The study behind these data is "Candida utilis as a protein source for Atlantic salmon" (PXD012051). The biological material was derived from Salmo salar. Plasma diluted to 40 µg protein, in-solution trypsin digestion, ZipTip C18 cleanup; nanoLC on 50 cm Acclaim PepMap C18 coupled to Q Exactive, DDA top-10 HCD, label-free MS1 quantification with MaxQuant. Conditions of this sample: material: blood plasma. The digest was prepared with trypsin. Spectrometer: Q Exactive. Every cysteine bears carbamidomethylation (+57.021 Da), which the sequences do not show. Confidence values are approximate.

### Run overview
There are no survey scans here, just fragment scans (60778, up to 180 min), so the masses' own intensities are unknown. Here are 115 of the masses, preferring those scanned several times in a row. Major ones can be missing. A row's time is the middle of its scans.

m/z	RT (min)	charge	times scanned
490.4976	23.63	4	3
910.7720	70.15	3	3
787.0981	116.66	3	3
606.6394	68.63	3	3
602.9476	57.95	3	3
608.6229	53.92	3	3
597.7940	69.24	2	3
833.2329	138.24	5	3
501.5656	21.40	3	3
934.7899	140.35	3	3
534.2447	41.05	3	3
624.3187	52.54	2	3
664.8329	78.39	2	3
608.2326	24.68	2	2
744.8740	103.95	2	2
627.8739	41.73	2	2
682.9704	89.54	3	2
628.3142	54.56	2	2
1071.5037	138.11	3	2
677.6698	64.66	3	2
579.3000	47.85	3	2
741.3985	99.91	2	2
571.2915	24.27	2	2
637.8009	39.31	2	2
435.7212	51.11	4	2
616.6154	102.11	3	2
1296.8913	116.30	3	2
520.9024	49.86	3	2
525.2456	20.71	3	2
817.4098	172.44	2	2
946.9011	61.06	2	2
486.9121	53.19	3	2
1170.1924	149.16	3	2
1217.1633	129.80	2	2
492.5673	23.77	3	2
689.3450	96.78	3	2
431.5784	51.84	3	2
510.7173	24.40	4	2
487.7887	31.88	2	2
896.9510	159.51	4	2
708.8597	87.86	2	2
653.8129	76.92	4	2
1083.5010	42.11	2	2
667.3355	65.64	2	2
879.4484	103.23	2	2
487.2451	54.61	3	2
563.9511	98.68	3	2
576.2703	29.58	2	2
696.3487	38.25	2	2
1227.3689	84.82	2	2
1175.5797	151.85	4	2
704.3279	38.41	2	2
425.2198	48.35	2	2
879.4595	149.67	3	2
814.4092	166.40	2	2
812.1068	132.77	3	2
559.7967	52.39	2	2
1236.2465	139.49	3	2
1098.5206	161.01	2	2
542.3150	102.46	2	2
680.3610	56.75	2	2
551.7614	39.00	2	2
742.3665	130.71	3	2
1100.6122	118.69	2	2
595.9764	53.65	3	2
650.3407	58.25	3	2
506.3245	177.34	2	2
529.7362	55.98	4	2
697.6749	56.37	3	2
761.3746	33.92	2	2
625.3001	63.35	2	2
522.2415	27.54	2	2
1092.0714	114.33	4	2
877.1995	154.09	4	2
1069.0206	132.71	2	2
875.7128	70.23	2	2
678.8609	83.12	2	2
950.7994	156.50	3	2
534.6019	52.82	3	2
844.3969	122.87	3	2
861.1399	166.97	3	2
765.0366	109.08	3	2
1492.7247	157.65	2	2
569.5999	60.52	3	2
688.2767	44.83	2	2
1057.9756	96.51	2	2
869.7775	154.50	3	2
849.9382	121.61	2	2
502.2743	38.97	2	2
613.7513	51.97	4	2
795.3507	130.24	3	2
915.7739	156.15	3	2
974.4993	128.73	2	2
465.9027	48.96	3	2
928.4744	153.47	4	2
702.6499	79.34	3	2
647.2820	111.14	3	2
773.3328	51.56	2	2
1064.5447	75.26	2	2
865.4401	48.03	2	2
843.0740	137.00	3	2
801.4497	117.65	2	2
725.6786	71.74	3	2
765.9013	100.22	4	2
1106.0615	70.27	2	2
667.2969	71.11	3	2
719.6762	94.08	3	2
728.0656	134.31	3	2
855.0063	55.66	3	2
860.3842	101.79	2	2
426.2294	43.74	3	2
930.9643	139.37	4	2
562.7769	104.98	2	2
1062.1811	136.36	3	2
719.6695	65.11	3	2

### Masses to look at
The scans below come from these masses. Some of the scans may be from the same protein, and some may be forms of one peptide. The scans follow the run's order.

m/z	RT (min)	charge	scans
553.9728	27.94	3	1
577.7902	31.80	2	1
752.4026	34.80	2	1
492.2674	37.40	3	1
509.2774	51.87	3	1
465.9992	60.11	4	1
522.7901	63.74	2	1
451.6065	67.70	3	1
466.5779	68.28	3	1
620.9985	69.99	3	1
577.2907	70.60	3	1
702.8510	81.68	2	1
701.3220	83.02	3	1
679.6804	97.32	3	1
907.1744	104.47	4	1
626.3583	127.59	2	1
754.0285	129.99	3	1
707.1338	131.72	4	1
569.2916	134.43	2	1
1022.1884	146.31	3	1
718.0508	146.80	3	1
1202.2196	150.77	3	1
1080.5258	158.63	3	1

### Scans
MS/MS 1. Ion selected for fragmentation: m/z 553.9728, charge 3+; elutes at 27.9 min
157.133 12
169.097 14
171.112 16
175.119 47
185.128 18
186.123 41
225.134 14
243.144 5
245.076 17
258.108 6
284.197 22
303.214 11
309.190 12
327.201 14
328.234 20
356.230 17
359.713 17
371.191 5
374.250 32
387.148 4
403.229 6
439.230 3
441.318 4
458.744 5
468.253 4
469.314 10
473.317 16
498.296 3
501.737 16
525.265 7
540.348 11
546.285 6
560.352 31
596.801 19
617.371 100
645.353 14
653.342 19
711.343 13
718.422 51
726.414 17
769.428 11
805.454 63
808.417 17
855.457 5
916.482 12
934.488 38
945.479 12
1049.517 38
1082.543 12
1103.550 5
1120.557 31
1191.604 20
Ion assignments: 157.13 (internal LA-CO), 169.10 (b2-NH3+), 171.11 (internal GI), 175.12 (y1+), 185.13 (internal LA), 186.12 (b2+), 225.13 (b3-H2O+), 243.14 (b3+), 245.08 (internal DE), 258.11 (internal AAD), 284.20 (internal GIL), 303.21 (y2+), 309.19 (y6++), 328.23 (a4+), 356.23 (b4+), 359.71 (y7++), 371.19 (internal LAAD), 374.25 (y3+), 387.15 (internal AADE), 403.23 (y8++), 441.32 (a5+), 458.74 (y9-H2O++), 469.31 (b5+), 473.32 (y4+), 525.27 (y10++), 540.35 (b6+), 560.35 (y5+), 617.37 (y6+), 718.42 (y7+), 726.41 (b8+), 805.45 (y8+), 855.46 (b9+), 916.48 (y9-H2O+), 934.49 (y9+), 1049.52 (y10+), 1082.54 (b12-H2O+), 1120.56 (y11+), 1191.60 (y12+)
Call: GKGILAADESTGSVAKR (99%)
From: Fructose-bisphosphate aldolase A (B5DGM7)

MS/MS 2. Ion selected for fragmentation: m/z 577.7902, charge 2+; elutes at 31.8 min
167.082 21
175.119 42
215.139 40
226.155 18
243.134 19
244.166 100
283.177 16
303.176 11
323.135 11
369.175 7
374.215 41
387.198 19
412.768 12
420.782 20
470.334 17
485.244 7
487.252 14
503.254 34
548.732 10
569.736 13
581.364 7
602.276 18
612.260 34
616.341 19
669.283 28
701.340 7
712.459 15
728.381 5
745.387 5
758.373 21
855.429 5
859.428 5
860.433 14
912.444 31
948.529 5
Ion assignments: 215.14 (a2+), 226.16 (y2-H2O+), 243.13 (b2+), 244.17 (y2+), 369.18 (internal PGVD), 487.25 (y4+), 602.28 (y5+), 612.26 (internal PGVDQD), 701.34 (y6+), 758.37 (y7+), 855.43 (y8+), 912.44 (y9+)
Call: LEGPGVDQDPK (99%)
From: Cadherin-15 (LOC106587258, A0A1S3PTJ3)

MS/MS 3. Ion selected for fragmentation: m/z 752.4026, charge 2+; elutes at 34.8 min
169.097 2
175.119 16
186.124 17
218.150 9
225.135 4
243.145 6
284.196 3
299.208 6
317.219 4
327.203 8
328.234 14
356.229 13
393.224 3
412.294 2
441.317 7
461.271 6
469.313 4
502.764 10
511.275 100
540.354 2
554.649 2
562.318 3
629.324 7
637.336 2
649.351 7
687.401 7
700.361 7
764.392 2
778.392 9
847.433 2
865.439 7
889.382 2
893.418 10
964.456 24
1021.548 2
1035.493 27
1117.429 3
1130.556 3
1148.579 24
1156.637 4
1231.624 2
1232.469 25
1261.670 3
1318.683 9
Compared with scan 1, this peptide measures about 156.11 Da lighter. Recurring here: scan 1's b2+, b3+, b4+, b5+ and b6+. Moved by the same mass: scan 1's y3+ to 218.15 (y2+ here), y4+ to 317.22 (y3+ here), y6+ to 461.27 (y5+ here), y7+ to 562.32 (y6+ here), y8+ to 649.35 (y7+ here).
Ion assignments: 169.10 (b2-NH3+), 186.12 (b2+), 218.15 (y2+), 225.14 (b3-H2O+), 243.15 (b3+), 284.20 (internal GIL), 299.21 (y3-H2O+), 317.22 (y3+), 328.23 (a4+), 356.23 (b4+), 412.29 (internal KGIL), 441.32 (a5+), 461.27 (y5+), 469.31 (b5+), 540.35 (b6+), 562.32 (y6+), 649.35 (y7+), 778.39 (y8+), 893.42 (y9+), 964.46 (y10+), 1035.49 (y11+), 1148.58 (y12+), 1261.67 (y13+), 1318.68 (y14+)
Call: GKGILAADESTGSVAK (99%)
From: Fructose-bisphosphate aldolase A (B5DGM7)

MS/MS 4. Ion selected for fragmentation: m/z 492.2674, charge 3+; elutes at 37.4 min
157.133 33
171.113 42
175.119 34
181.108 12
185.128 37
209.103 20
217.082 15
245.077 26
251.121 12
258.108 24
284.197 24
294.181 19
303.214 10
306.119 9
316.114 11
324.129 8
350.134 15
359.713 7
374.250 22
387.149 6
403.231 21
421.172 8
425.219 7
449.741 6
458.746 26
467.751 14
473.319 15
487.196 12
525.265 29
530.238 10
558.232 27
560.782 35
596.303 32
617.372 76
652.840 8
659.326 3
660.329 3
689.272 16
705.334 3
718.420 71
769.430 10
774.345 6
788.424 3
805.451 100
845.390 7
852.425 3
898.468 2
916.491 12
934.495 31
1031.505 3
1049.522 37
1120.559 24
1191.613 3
Against scan 1, this peptide measures about 185.12 Da lighter. The peaks in common include that scan's y7+, y7++, y8+, y8++, y9+, y10+, y10++ and y11+. Moved by the same mass: that scan's b4+ to 171.11 (b2+ here), b5+ to 284.20 (b3+ here).
Ion assignments: 157.13 (internal LA-CO), 171.11 (b2+), 175.12 (y1+), 185.13 (internal LA), 217.08 (internal ES), 245.08 (internal DE), 258.11 (internal AAD), 284.20 (b3+), 303.21 (y2+), 316.11 (internal ADE), 359.71 (y7++), 374.25 (y3+), 387.15 (internal AADE), 403.23 (y8++), 458.75 (y9-H2O++), 467.75 (y9++), 473.32 (y4+), 525.27 (y10++), 560.78 (y11++), 596.30 (y12++), 617.37 (y6+), 652.84 (y13++), 718.42 (y7+), 788.42 (y8-NH3+), 805.45 (y8+), 916.49 (y9-H2O+), 934.50 (y9+), 1031.51 (y10-H2O+), 1049.52 (y10+), 1120.56 (y11+)
Call: GILAADESTGSVAKR (99%)
From: Fructose-bisphosphate aldolase A (B5DGM7)
Looks chimeric with: HADYAMFK [z=2] - 209.10 (b2+), 294.18 (y2+), 324.13 (b3+), 425.22 (y3+), 487.20 (b4+), 558.23 (b5+), 659.33 (y5+), 689.27 (b6+), 774.35 (y6+), 845.39 (y7+)

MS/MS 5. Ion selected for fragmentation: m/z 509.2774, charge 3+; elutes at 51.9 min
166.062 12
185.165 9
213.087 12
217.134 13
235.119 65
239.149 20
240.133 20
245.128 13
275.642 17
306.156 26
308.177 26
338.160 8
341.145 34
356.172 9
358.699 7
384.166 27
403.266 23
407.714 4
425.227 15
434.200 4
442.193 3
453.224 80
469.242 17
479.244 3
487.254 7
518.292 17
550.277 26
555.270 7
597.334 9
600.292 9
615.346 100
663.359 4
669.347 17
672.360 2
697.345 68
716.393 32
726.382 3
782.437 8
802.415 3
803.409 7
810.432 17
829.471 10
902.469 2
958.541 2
Ion assignments: 213.09 (internal PD), 217.13 (internal FP-CO), 235.12 (b2+), 245.13 (internal FP), 275.64 (b5++), 306.16 (b3+), 308.18 (y5++), 341.15 (internal PDQ), 356.17 (internal HAF), 358.70 (y6++), 403.27 (y3+), 425.23 (a4+), 442.19 (internal TPDQ), 453.22 (b4+), 469.24 (internal PDQK), 518.29 (y4+), 550.28 (b5+), 597.33 (y5-H2O+), 615.35 (y5+), 669.35 (a6+), 697.35 (b6+), 716.39 (y6+), 782.44 (a7+), 810.43 (b7+), 829.47 (y7+), 958.54 (y8-H2O+)
Call: PHAFPFLTPDQKK (99%)
From: Fructose-bisphosphate aldolase A (B5DGM7)

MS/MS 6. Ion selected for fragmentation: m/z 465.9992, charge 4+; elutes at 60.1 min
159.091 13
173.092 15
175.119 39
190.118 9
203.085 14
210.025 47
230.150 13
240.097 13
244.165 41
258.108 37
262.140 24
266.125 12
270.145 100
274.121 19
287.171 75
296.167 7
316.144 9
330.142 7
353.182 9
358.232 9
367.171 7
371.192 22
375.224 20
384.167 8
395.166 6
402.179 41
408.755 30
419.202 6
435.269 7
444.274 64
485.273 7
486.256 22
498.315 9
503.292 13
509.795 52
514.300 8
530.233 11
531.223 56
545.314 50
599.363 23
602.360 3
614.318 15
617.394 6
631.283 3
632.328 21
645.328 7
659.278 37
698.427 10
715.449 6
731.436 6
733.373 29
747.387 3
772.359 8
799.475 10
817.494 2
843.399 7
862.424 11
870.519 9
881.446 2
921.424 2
Ion assignments: 175.12 (y1+), 274.12 (internal AMA), 330.14 (b5++), 353.18 (internal QEI-H2O), 358.23 (y6++), 367.17 (internal THQ), 371.19 (internal QEI), 384.17 (b3-H2O+), 395.17 (internal HQE), 402.18 (b3+), 408.76 (y7++), 435.27 (y8-H2O++), 444.27 (y8++), 498.32 (y4-NH3+), 509.80 (y9++), 530.23 (b4+), 545.31 (y10++), 599.36 (y5-NH3+), 631.28 (a5+), 659.28 (b5+), 698.43 (y6-NH3+), 772.36 (b6+), 799.48 (y7-NH3+), 843.40 (b7+), 870.52 (y8-NH3+)
Call: YTHQEIAMATVTALRR (99%)
From: Fructose-bisphosphate aldolase A (B5DGM7)

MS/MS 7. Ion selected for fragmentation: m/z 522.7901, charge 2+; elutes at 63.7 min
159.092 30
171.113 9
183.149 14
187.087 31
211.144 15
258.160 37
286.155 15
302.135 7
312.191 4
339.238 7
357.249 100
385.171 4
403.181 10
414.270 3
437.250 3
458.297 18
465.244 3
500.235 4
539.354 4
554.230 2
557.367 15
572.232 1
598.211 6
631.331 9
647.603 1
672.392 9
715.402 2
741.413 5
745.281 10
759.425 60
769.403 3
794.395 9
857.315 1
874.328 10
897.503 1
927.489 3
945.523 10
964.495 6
Ion assignments: 159.09 (immonium W), 183.15 (internal PL-CO), 211.14 (internal PL), 258.16 (a2+), 286.16 (b2+), 302.14 (internal SDV), 312.19 (internal TPL), 339.24 (y3-H2O+), 357.25 (y3+), 403.18 (internal SDVT), 458.30 (y4+), 539.35 (y5-H2O+), 557.37 (y5+), 672.39 (y6+), 741.41 (y7-H2O+), 759.43 (y7+), 927.49 (y8-H2O+)
Call: VWSDVTPLK (99%)
From: 72 kDa type IV collagenase (LOC106562416, A0A1S3KVU5)

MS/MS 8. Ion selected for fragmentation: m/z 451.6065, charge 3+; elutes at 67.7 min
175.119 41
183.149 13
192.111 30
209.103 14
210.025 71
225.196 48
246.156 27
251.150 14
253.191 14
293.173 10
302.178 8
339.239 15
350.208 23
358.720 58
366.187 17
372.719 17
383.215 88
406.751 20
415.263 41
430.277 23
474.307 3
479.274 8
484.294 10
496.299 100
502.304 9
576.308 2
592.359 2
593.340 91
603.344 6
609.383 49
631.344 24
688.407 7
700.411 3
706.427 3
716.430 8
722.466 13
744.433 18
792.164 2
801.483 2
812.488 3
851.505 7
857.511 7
Ion assignments: none made
Call: unassigned

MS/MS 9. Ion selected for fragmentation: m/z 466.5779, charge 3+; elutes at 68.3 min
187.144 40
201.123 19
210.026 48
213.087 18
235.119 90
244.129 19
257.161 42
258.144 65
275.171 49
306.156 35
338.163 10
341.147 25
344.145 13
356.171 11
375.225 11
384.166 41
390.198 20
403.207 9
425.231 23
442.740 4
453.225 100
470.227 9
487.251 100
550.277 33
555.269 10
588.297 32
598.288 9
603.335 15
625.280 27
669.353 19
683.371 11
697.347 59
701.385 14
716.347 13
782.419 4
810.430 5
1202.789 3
Compared with scan 5, this peptide measures about 128.10 Da lighter. Recurring here: scan 5's b2+, b3+, b4+, b5+, b6+ and b7+. Shifted by that mass, divided by the ion's charge: scan 5's y3+ to 275.17 (y2+ here), y4+ to 390.20 (y3+ here), y5+ to 487.25 (y4+ here), y5++ to 244.13 (y4++ here), y6+ to 588.30 (y5+ here).
Ion assignments: 213.09 (internal PD), 235.12 (b2+), 244.13 (y4++), 257.16 (y2-H2O+), 258.14 (y2-NH3+), 275.17 (y2+), 306.16 (b3+), 341.15 (internal PDQ), 356.17 (internal HAF), 390.20 (y3+), 425.23 (a4+), 453.23 (b4+), 470.23 (y4-NH3+), 487.25 (y4+), 550.28 (b5+), 588.30 (y5+), 669.35 (a6+), 683.37 (y6-H2O+), 697.35 (b6+), 701.39 (y6+), 810.43 (b7+)
Call: PHAFPFLTPDQK (99%)
From: Fructose-bisphosphate aldolase A (B5DGM7)

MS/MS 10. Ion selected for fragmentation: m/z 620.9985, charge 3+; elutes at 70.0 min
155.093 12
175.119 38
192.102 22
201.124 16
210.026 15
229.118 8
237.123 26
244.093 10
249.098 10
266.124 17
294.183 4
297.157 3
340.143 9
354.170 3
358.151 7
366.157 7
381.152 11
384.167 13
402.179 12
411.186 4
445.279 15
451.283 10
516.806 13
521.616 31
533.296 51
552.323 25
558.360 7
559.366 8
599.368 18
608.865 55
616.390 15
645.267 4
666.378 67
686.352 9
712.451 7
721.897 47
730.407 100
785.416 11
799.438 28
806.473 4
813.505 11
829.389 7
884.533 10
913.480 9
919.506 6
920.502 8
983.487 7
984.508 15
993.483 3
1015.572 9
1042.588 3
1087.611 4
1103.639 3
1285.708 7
Ion assignments: 175.12 (y1+), 201.12 (internal DI-CO), 229.12 (internal DI), 237.12 (a2+), 244.09 (internal QD), 266.12 (internal HQ), 381.15 (internal HQD), 384.17 (b3-H2O+), 402.18 (b3+), 451.28 (y8++), 516.81 (y9++), 552.32 (y10++), 599.37 (y5-NH3+), 608.87 (y11++), 616.39 (y5+), 645.27 (b5+), 666.38 (y12++), 712.45 (y6-NH3+), 721.90 (y13-NH3++), 730.41 (y13++), 829.39 (b7+), 884.53 (y8-NH3+), 1015.57 (y9-NH3+), 1103.64 (y10+)
Call: YTHQDIAMATITALRR (99%)
From: a variant or close relative of Fructose-bisphosphate aldolase A (B5DGM7)

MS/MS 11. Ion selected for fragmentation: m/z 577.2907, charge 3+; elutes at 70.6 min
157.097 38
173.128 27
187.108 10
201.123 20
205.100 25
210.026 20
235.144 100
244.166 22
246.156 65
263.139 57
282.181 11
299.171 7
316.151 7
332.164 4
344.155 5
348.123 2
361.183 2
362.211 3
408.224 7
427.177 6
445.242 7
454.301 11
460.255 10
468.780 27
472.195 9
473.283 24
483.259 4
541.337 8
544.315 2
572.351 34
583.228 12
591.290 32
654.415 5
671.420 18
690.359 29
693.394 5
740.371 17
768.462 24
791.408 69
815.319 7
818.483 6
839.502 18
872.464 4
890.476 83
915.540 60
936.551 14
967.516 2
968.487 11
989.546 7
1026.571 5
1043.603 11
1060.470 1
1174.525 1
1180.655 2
Ion assignments: 205.10 (a2+), 299.17 (internal VAQ), 348.12 (b3+), 473.28 (y4+), 572.35 (y5+), 671.42 (y6+), 740.37 (y13-H2O++), 815.32 (b7+), 818.48 (y7+), 915.54 (y8+), 1026.57 (y9-NH3+), 1043.60 (y9+), 1180.66 (y10+)
Call: TMDMAHQPFVVAQVR (99%)
From: Inhibin beta B chain (LOC106566127, A0A1S3LER5)

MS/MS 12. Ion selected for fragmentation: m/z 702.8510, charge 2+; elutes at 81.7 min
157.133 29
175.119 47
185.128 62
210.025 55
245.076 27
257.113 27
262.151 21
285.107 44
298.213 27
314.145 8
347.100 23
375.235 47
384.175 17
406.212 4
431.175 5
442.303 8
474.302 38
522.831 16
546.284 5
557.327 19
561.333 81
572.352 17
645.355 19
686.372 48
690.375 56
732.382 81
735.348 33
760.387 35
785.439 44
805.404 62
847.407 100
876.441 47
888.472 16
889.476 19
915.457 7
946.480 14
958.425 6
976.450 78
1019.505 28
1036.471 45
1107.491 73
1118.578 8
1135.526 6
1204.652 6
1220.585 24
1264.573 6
Ion assignments: 157.13 (a2+), 175.12 (y1+), 185.13 (b2+), 298.21 (b3+), 572.35 (y5+), 732.38 (y6+), 847.41 (y7+), 976.45 (y8+), 1107.49 (y9+), 1220.59 (y10+)
Call: LAIMEN(deam)CNVLAR (99%)
From: Fructose-bisphosphate aldolase A (B5DGM7)

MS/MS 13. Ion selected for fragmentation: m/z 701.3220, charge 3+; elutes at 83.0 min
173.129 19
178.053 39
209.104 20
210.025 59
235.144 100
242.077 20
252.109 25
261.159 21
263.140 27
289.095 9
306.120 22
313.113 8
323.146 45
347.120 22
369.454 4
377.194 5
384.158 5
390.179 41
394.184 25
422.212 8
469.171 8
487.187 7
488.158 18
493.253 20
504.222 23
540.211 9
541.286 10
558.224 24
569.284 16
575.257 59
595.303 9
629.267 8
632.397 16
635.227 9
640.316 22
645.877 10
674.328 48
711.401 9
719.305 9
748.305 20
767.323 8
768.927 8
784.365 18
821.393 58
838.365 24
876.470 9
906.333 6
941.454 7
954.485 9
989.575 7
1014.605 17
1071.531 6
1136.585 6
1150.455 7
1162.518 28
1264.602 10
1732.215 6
Ion assignments: 235.14 (a2+), 263.14 (b2+), 323.15 (internal ANH), 347.12 (internal SSGD), 390.18 (y3+), 394.18 (internal ANHA), 504.22 (y4+), 575.26 (y5+), 674.33 (y6+), 767.32 (b8+), 821.39 (y7+), 838.37 (b9+), 1264.60 (y12+)
Call: YVSSGDSAAAGDSLFVANHAY (90%)
From: a variant or close relative of Fructose-bisphosphate aldolase A (B5DGM7)

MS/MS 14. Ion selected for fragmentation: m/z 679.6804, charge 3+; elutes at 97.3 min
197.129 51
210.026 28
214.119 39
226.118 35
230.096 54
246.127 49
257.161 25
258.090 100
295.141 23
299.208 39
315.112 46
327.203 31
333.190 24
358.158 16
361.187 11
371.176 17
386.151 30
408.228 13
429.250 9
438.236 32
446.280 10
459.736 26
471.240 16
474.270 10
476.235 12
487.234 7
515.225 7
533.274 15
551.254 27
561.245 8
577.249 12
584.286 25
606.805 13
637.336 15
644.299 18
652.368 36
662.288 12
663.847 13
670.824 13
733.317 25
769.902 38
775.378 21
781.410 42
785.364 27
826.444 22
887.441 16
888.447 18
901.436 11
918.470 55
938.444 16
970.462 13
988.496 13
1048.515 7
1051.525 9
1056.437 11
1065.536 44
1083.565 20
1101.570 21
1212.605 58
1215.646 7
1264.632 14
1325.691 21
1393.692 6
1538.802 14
Ion assignments: 214.12 (internal GGV), 226.12 (b3+), 257.16 (y2-H2O+), 315.11 (internal GPC), 327.20 (internal IGGV), 358.16 (a4+), 371.18 (internal PCI), 386.15 (b4+), 408.23 (internal IFF), 438.24 (y3+), 459.74 (y7++), 515.23 (internal FHET), 533.27 (y8++), 561.25 (internal FFHE), 584.29 (internal PCIGGV), 606.81 (y9++), 652.37 (y5+), 769.90 (y13++), 781.41 (y6+), 826.44 (y14++), 901.44 (y7-NH3+), 918.47 (y7+), 1048.52 (y8-NH3+), 1065.54 (y8+), 1212.61 (y9+), 1325.69 (y10+), 1538.80 (y13+)
Call: AGPCIGGVIFFHETLYQK (99%)
From: Fructose-bisphosphate aldolase A (B5DGM7)

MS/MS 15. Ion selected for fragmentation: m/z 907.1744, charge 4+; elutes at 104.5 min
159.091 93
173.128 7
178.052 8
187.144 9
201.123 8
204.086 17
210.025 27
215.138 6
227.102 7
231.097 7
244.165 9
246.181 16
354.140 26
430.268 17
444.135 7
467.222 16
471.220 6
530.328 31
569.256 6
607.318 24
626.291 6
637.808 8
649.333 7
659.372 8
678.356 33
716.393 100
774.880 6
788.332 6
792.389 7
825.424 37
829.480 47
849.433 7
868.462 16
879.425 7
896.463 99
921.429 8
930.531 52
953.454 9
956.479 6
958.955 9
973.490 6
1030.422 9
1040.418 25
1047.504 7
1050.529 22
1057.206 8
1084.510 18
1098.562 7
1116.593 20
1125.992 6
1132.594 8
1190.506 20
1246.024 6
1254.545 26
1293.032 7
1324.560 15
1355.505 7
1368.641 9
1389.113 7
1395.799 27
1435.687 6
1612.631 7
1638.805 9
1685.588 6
Ion assignments: 159.09 (immonium W), 173.13 (y3++), 187.14 (internal TL-CO), 215.14 (internal TL), 246.18 (y2+), 467.22 (internal PGPGTG), 530.33 (y5+), 607.32 (b6+), 659.37 (y6+), 678.36 (b7+), 716.39 (y7+), 825.42 (b8+), 829.48 (y8+), 868.46 (a9+), 896.46 (b9+), 930.53 (y9+), 953.45 (b20++), 1050.53 (b11+), 1116.59 (y10+), 1125.99 (b23++), 1190.51 (b24++), 1246.02 (b25-NH3++), 1254.55 (b25++), 1389.11 (b27-H2O++)
Call: DGLLAHAFAPGPGTGGDSHFDDDEQWTLGEGQVVK with an M+2 precursor (90%)
From: 72 kDa type IV collagenase (LOC106562416, A0A1S3KVU5)

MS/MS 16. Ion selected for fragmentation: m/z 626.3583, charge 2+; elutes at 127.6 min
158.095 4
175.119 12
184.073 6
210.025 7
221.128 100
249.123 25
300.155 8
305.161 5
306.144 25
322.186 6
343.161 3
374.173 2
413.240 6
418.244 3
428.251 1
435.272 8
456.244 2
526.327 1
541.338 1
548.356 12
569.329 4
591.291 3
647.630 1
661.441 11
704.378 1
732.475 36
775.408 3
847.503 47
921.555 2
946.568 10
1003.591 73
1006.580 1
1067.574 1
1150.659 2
Ion assignments: 158.10 (y1-NH3+), 175.12 (y1+), 221.13 (a2+), 249.12 (b2+), 300.16 (internal DAL), 305.16 (y2-NH3+), 306.14 (b3+), 322.19 (y2+), 343.16 (internal GVDA), 413.24 (internal DALL), 418.24 (y3-NH3+), 435.27 (y3+), 548.36 (y4+), 661.44 (y5+), 732.48 (y6+), 847.50 (y7+), 946.57 (y8+), 1003.59 (y9+), 1150.66 (y10+)
Call: TFGVDALLLFR (99%)
From: Ependymin (EPD, B9ELZ0)

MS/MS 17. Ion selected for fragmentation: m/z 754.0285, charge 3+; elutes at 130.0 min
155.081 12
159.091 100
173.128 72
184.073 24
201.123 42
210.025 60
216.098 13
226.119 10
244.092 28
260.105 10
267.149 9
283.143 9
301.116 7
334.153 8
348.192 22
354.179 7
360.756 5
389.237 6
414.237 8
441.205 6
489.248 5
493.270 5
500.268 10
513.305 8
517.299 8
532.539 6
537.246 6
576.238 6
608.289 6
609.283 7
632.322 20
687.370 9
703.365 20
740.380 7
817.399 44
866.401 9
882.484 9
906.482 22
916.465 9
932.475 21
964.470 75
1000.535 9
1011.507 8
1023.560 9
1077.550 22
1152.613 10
Ion assignments: 159.09 (immonium W), 173.13 (a2+), 201.12 (b2+), 216.10 (internal NE-CO), 244.09 (internal NE), 348.19 (b3+), 389.24 (y3+), 500.27 (y4-NH3+), 517.30 (y4+), 632.32 (y5+), 703.37 (y6+), 817.40 (y7+), 866.40 (b8+), 964.47 (y8+), 1077.55 (y9+)
Call: TVFFAGNEMWIFNADQIEK (99%)
From: 72 kDa type IV collagenase (LOC106562416, A0A1S3KVU5)

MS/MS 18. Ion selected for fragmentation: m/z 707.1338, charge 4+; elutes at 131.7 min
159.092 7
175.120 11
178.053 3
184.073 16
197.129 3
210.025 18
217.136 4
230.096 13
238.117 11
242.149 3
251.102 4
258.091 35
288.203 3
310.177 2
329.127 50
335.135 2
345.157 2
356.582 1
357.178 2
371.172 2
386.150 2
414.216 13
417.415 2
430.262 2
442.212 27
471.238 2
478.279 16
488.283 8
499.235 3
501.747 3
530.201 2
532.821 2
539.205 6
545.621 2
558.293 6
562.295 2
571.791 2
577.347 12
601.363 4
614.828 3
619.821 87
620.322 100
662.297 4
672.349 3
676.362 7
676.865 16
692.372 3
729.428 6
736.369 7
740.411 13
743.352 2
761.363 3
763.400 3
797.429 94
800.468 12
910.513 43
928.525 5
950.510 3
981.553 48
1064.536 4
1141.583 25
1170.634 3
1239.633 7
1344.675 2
Ion assignments: 175.12 (y1+), 288.20 (y2+), 488.28 (y4+), 501.75 (b9++), 558.29 (b10++), 601.36 (y5+), 614.83 (b11++), 672.35 (b12++), 729.43 (y6+), 736.37 (b13++), 800.47 (y7+), 910.51 (y8-H2O+), 928.53 (y8+), 1141.58 (y21-NH3++), 1170.63 (y10+)
Call: RKLEGDSTDLLDQIAELQAQIAELR (99%)
From: Myosin-9 (LOC100380669, A0A1S3S3W2)

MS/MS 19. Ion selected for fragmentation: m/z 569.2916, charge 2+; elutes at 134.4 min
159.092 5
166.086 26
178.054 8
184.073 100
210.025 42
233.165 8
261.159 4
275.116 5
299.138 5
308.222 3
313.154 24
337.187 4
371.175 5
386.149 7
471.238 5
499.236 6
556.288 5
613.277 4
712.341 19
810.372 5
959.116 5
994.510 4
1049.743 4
Relative to scan 14, the neutral mass is about 899.45 Da lighter. Shared peaks include scan 14's b4+. Shifted by that mass: scan 14's y8+ to 166.09 (y1+ here), y9+ to 313.15 (y2+ here).
Ion assignments: 166.09 (y1+), 313.15 (y2+), 371.18 (internal PCI), 386.15 (b4+), 471.24 (a5+), 499.24 (b5+), 613.28 (b7+), 712.34 (b8+)
Call: AGPCIGGVIFF (99%)
From: Fructose-bisphosphate aldolase A (B5DGM7)

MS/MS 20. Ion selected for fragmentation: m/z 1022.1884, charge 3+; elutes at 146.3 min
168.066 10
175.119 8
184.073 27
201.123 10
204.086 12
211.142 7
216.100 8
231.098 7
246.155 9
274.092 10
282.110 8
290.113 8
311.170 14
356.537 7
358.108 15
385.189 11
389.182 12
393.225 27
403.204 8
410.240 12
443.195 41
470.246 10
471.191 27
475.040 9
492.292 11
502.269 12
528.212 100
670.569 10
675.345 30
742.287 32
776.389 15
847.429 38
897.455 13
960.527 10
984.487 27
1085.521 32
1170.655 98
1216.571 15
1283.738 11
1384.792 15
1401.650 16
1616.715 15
Ion assignments: 175.12 (y1+), 216.10 (internal GGT), 246.16 (y2+), 311.17 (y5++), 393.23 (y3+), 410.24 (b4-H2O+), 492.29 (y4+), 897.46 (y7+), 984.49 (y8+), 1085.52 (y9+), 1216.57 (y10+), 1401.65 (y12+), 1616.72 (y15+)
Call: IQSVYGLFSAPALVGGTGQMTSEFEVFAR with an M+2 precursor (90%)
From: Spondin-2 (SPON2, B5X2X5)

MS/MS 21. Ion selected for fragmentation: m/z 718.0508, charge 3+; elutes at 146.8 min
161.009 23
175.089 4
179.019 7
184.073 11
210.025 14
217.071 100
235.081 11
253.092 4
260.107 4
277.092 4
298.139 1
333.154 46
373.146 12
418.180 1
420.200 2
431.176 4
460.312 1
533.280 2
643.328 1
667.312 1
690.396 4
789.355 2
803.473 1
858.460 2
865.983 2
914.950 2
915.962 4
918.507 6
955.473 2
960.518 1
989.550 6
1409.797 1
Ion assignments: 418.18 (b4-H2O+), 460.31 (y4+), 690.40 (y6+), 789.36 (b7-NH3+), 803.47 (y7+), 858.46 (y16++), 918.51 (y8+), 989.55 (y9+)
Call: GYTNWAIGLSVADLTESIIK with an M+1 precursor (90%)
From: L-lactate dehydrogenase (LDHB, B5X4K4)

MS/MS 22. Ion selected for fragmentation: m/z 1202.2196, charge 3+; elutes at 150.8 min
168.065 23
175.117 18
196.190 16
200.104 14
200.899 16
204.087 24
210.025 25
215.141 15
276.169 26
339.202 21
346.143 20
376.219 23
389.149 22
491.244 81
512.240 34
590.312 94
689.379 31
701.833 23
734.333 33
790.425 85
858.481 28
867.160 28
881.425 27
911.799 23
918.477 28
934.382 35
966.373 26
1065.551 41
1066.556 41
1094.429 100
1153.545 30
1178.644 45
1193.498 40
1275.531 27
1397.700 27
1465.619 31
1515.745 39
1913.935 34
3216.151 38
Ion assignments: 175.12 (y1+), 701.83 (b12++), 934.38 (b8+), 966.37 (y7+), 1094.43 (y8+), 1193.50 (y9+), 1465.62 (y12+), 1515.75 (b13+)
Call: EAFDRDAELQNLLLDTFFSNAVQDCQDSWR with an M+1 precursor (90%)
From: 6-phosphogluconate dehydrogenase, decarboxylating (6PGD, C0H9U3)

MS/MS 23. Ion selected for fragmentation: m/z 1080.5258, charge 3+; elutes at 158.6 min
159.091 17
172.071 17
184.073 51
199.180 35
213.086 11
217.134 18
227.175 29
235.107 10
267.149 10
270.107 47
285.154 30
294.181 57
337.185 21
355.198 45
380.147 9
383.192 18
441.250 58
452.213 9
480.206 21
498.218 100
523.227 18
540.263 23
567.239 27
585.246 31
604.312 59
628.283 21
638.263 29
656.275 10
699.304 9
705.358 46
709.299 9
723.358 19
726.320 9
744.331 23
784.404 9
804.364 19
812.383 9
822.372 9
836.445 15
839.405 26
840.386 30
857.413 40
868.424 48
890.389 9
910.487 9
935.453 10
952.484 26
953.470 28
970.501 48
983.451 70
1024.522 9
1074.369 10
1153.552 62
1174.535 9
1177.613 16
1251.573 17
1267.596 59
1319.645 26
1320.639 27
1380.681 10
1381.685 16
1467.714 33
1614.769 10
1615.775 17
Ion assignments: 159.09 (immonium W), 172.07 (internal NG), 199.18 (a2+), 213.09 (internal PD), 227.18 (b2+), 235.11 (internal FS), 270.11 (internal PDG), 285.15 (internal NGI), 294.18 (y2+), 380.15 (internal DYT), 383.19 (internal GIPD), 441.25 (y3+), 498.22 (internal PDGID), 540.26 (y8-NH3++), 585.25 (internal PDGIDS), 604.31 (y4+), 705.36 (y5+), 839.41 (b8-H2O+), 840.39 (b8-NH3+), 857.41 (b8+), 868.42 (y6+), 952.48 (b9-H2O+), 953.47 (b9-NH3+), 970.50 (b9+), 983.45 (y7+), 1153.55 (y9+), 1267.60 (y10+), 1380.68 (y11+), 1381.69 (y11+ 13C), 1467.71 (b14+), 1614.77 (y13+), 1615.78 (y13+ 13C)
Call: LIADSWNGIPDGIDSAFSLNGIDYTYFFK (99%)
From: 72 kDa type IV collagenase (LOC106562416, A0A1S3KVU5)

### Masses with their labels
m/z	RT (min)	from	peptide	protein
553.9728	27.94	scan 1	GKGILAADESTGSVAKR	Fructose-bisphosphate aldolase A (B5DGM7)
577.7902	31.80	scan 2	LEGPGVDQDPK	Cadherin-15 (A0A1S3PTJ3)
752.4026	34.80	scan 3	GKGILAADESTGSVAK	Fructose-bisphosphate aldolase A (B5DGM7)
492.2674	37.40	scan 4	GILAADESTGSVAKR	Fructose-bisphosphate aldolase A (B5DGM7)
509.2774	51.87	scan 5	PHAFPFLTPDQKK	Fructose-bisphosphate aldolase A (B5DGM7)
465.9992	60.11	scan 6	YTHQEIAMATVTALRR	Fructose-bisphosphate aldolase A (B5DGM7)
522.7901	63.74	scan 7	VWSDVTPLK	72 kDa type IV collagenase (A0A1S3KVU5)
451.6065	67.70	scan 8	unlabelled	-
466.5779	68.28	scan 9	PHAFPFLTPDQK	Fructose-bisphosphate aldolase A (B5DGM7)
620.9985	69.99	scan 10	YTHQDIAMATITALRR	a variant or close relative of Fructose-bisphosphate aldolase A (B5DGM7)
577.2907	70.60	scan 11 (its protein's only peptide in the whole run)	TMDMAHQPFVVAQVR	Inhibin beta B chain (A0A1S3LER5) (rests on one peptide)
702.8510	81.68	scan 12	LAIMEN(deam)CNVLAR	Fructose-bisphosphate aldolase A (B5DGM7)
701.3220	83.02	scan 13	YVSSGDSAAAGDSLFVANHAY	a variant or close relative of Fructose-bisphosphate aldolase A (B5DGM7)
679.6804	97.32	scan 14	AGPCIGGVIFFHETLYQK	Fructose-bisphosphate aldolase A (B5DGM7)
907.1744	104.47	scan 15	DGLLAHAFAPGPGTGGDSHFDDDEQWTLGEGQVVK with an M+2 precursor	72 kDa type IV collagenase (A0A1S3KVU5)
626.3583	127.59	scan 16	TFGVDALLLFR	EPD
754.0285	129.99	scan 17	TVFFAGNEMWIFNADQIEK	72 kDa type IV collagenase (A0A1S3KVU5)
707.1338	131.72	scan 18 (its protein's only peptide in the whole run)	RKLEGDSTDLLDQIAELQAQIAELR	Myosin-9 (A0A1S3S3W2) (rests on one peptide)
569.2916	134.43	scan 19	AGPCIGGVIFF	Fructose-bisphosphate aldolase A (B5DGM7)
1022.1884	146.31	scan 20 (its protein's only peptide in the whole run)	IQSVYGLFSAPALVGGTGQMTSEFEVFAR with an M+2 precursor	SPON2 (rests on one peptide)
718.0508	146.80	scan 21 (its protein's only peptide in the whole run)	GYTNWAIGLSVADLTESIIK with an M+1 precursor	LDHB (rests on one peptide)
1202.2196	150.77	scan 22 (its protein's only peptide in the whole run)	EAFDRDAELQNLLLDTFFSNAVQDCQDSWR with an M+1 precursor	6PGD (rests on one peptide)
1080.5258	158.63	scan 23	LIADSWNGIPDGIDSAFSLNGIDYTYFFK	72 kDa type IV collagenase (A0A1S3KVU5)

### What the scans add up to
- Scans 1, 3, 4, 5, 6, 9, 10, 12, 13, 14 and 19: 11 peptides of Fructose-bisphosphate aldolase A (B5DGM7) or of its close relatives.
- Scans 7, 15, 17 and 23: 4 peptides of 72 kDa type IV collagenase (LOC106562416, A0A1S3KVU5). These scans cover residues 151-159, 189-223, 530-548 and 603-631 of its 659 residues.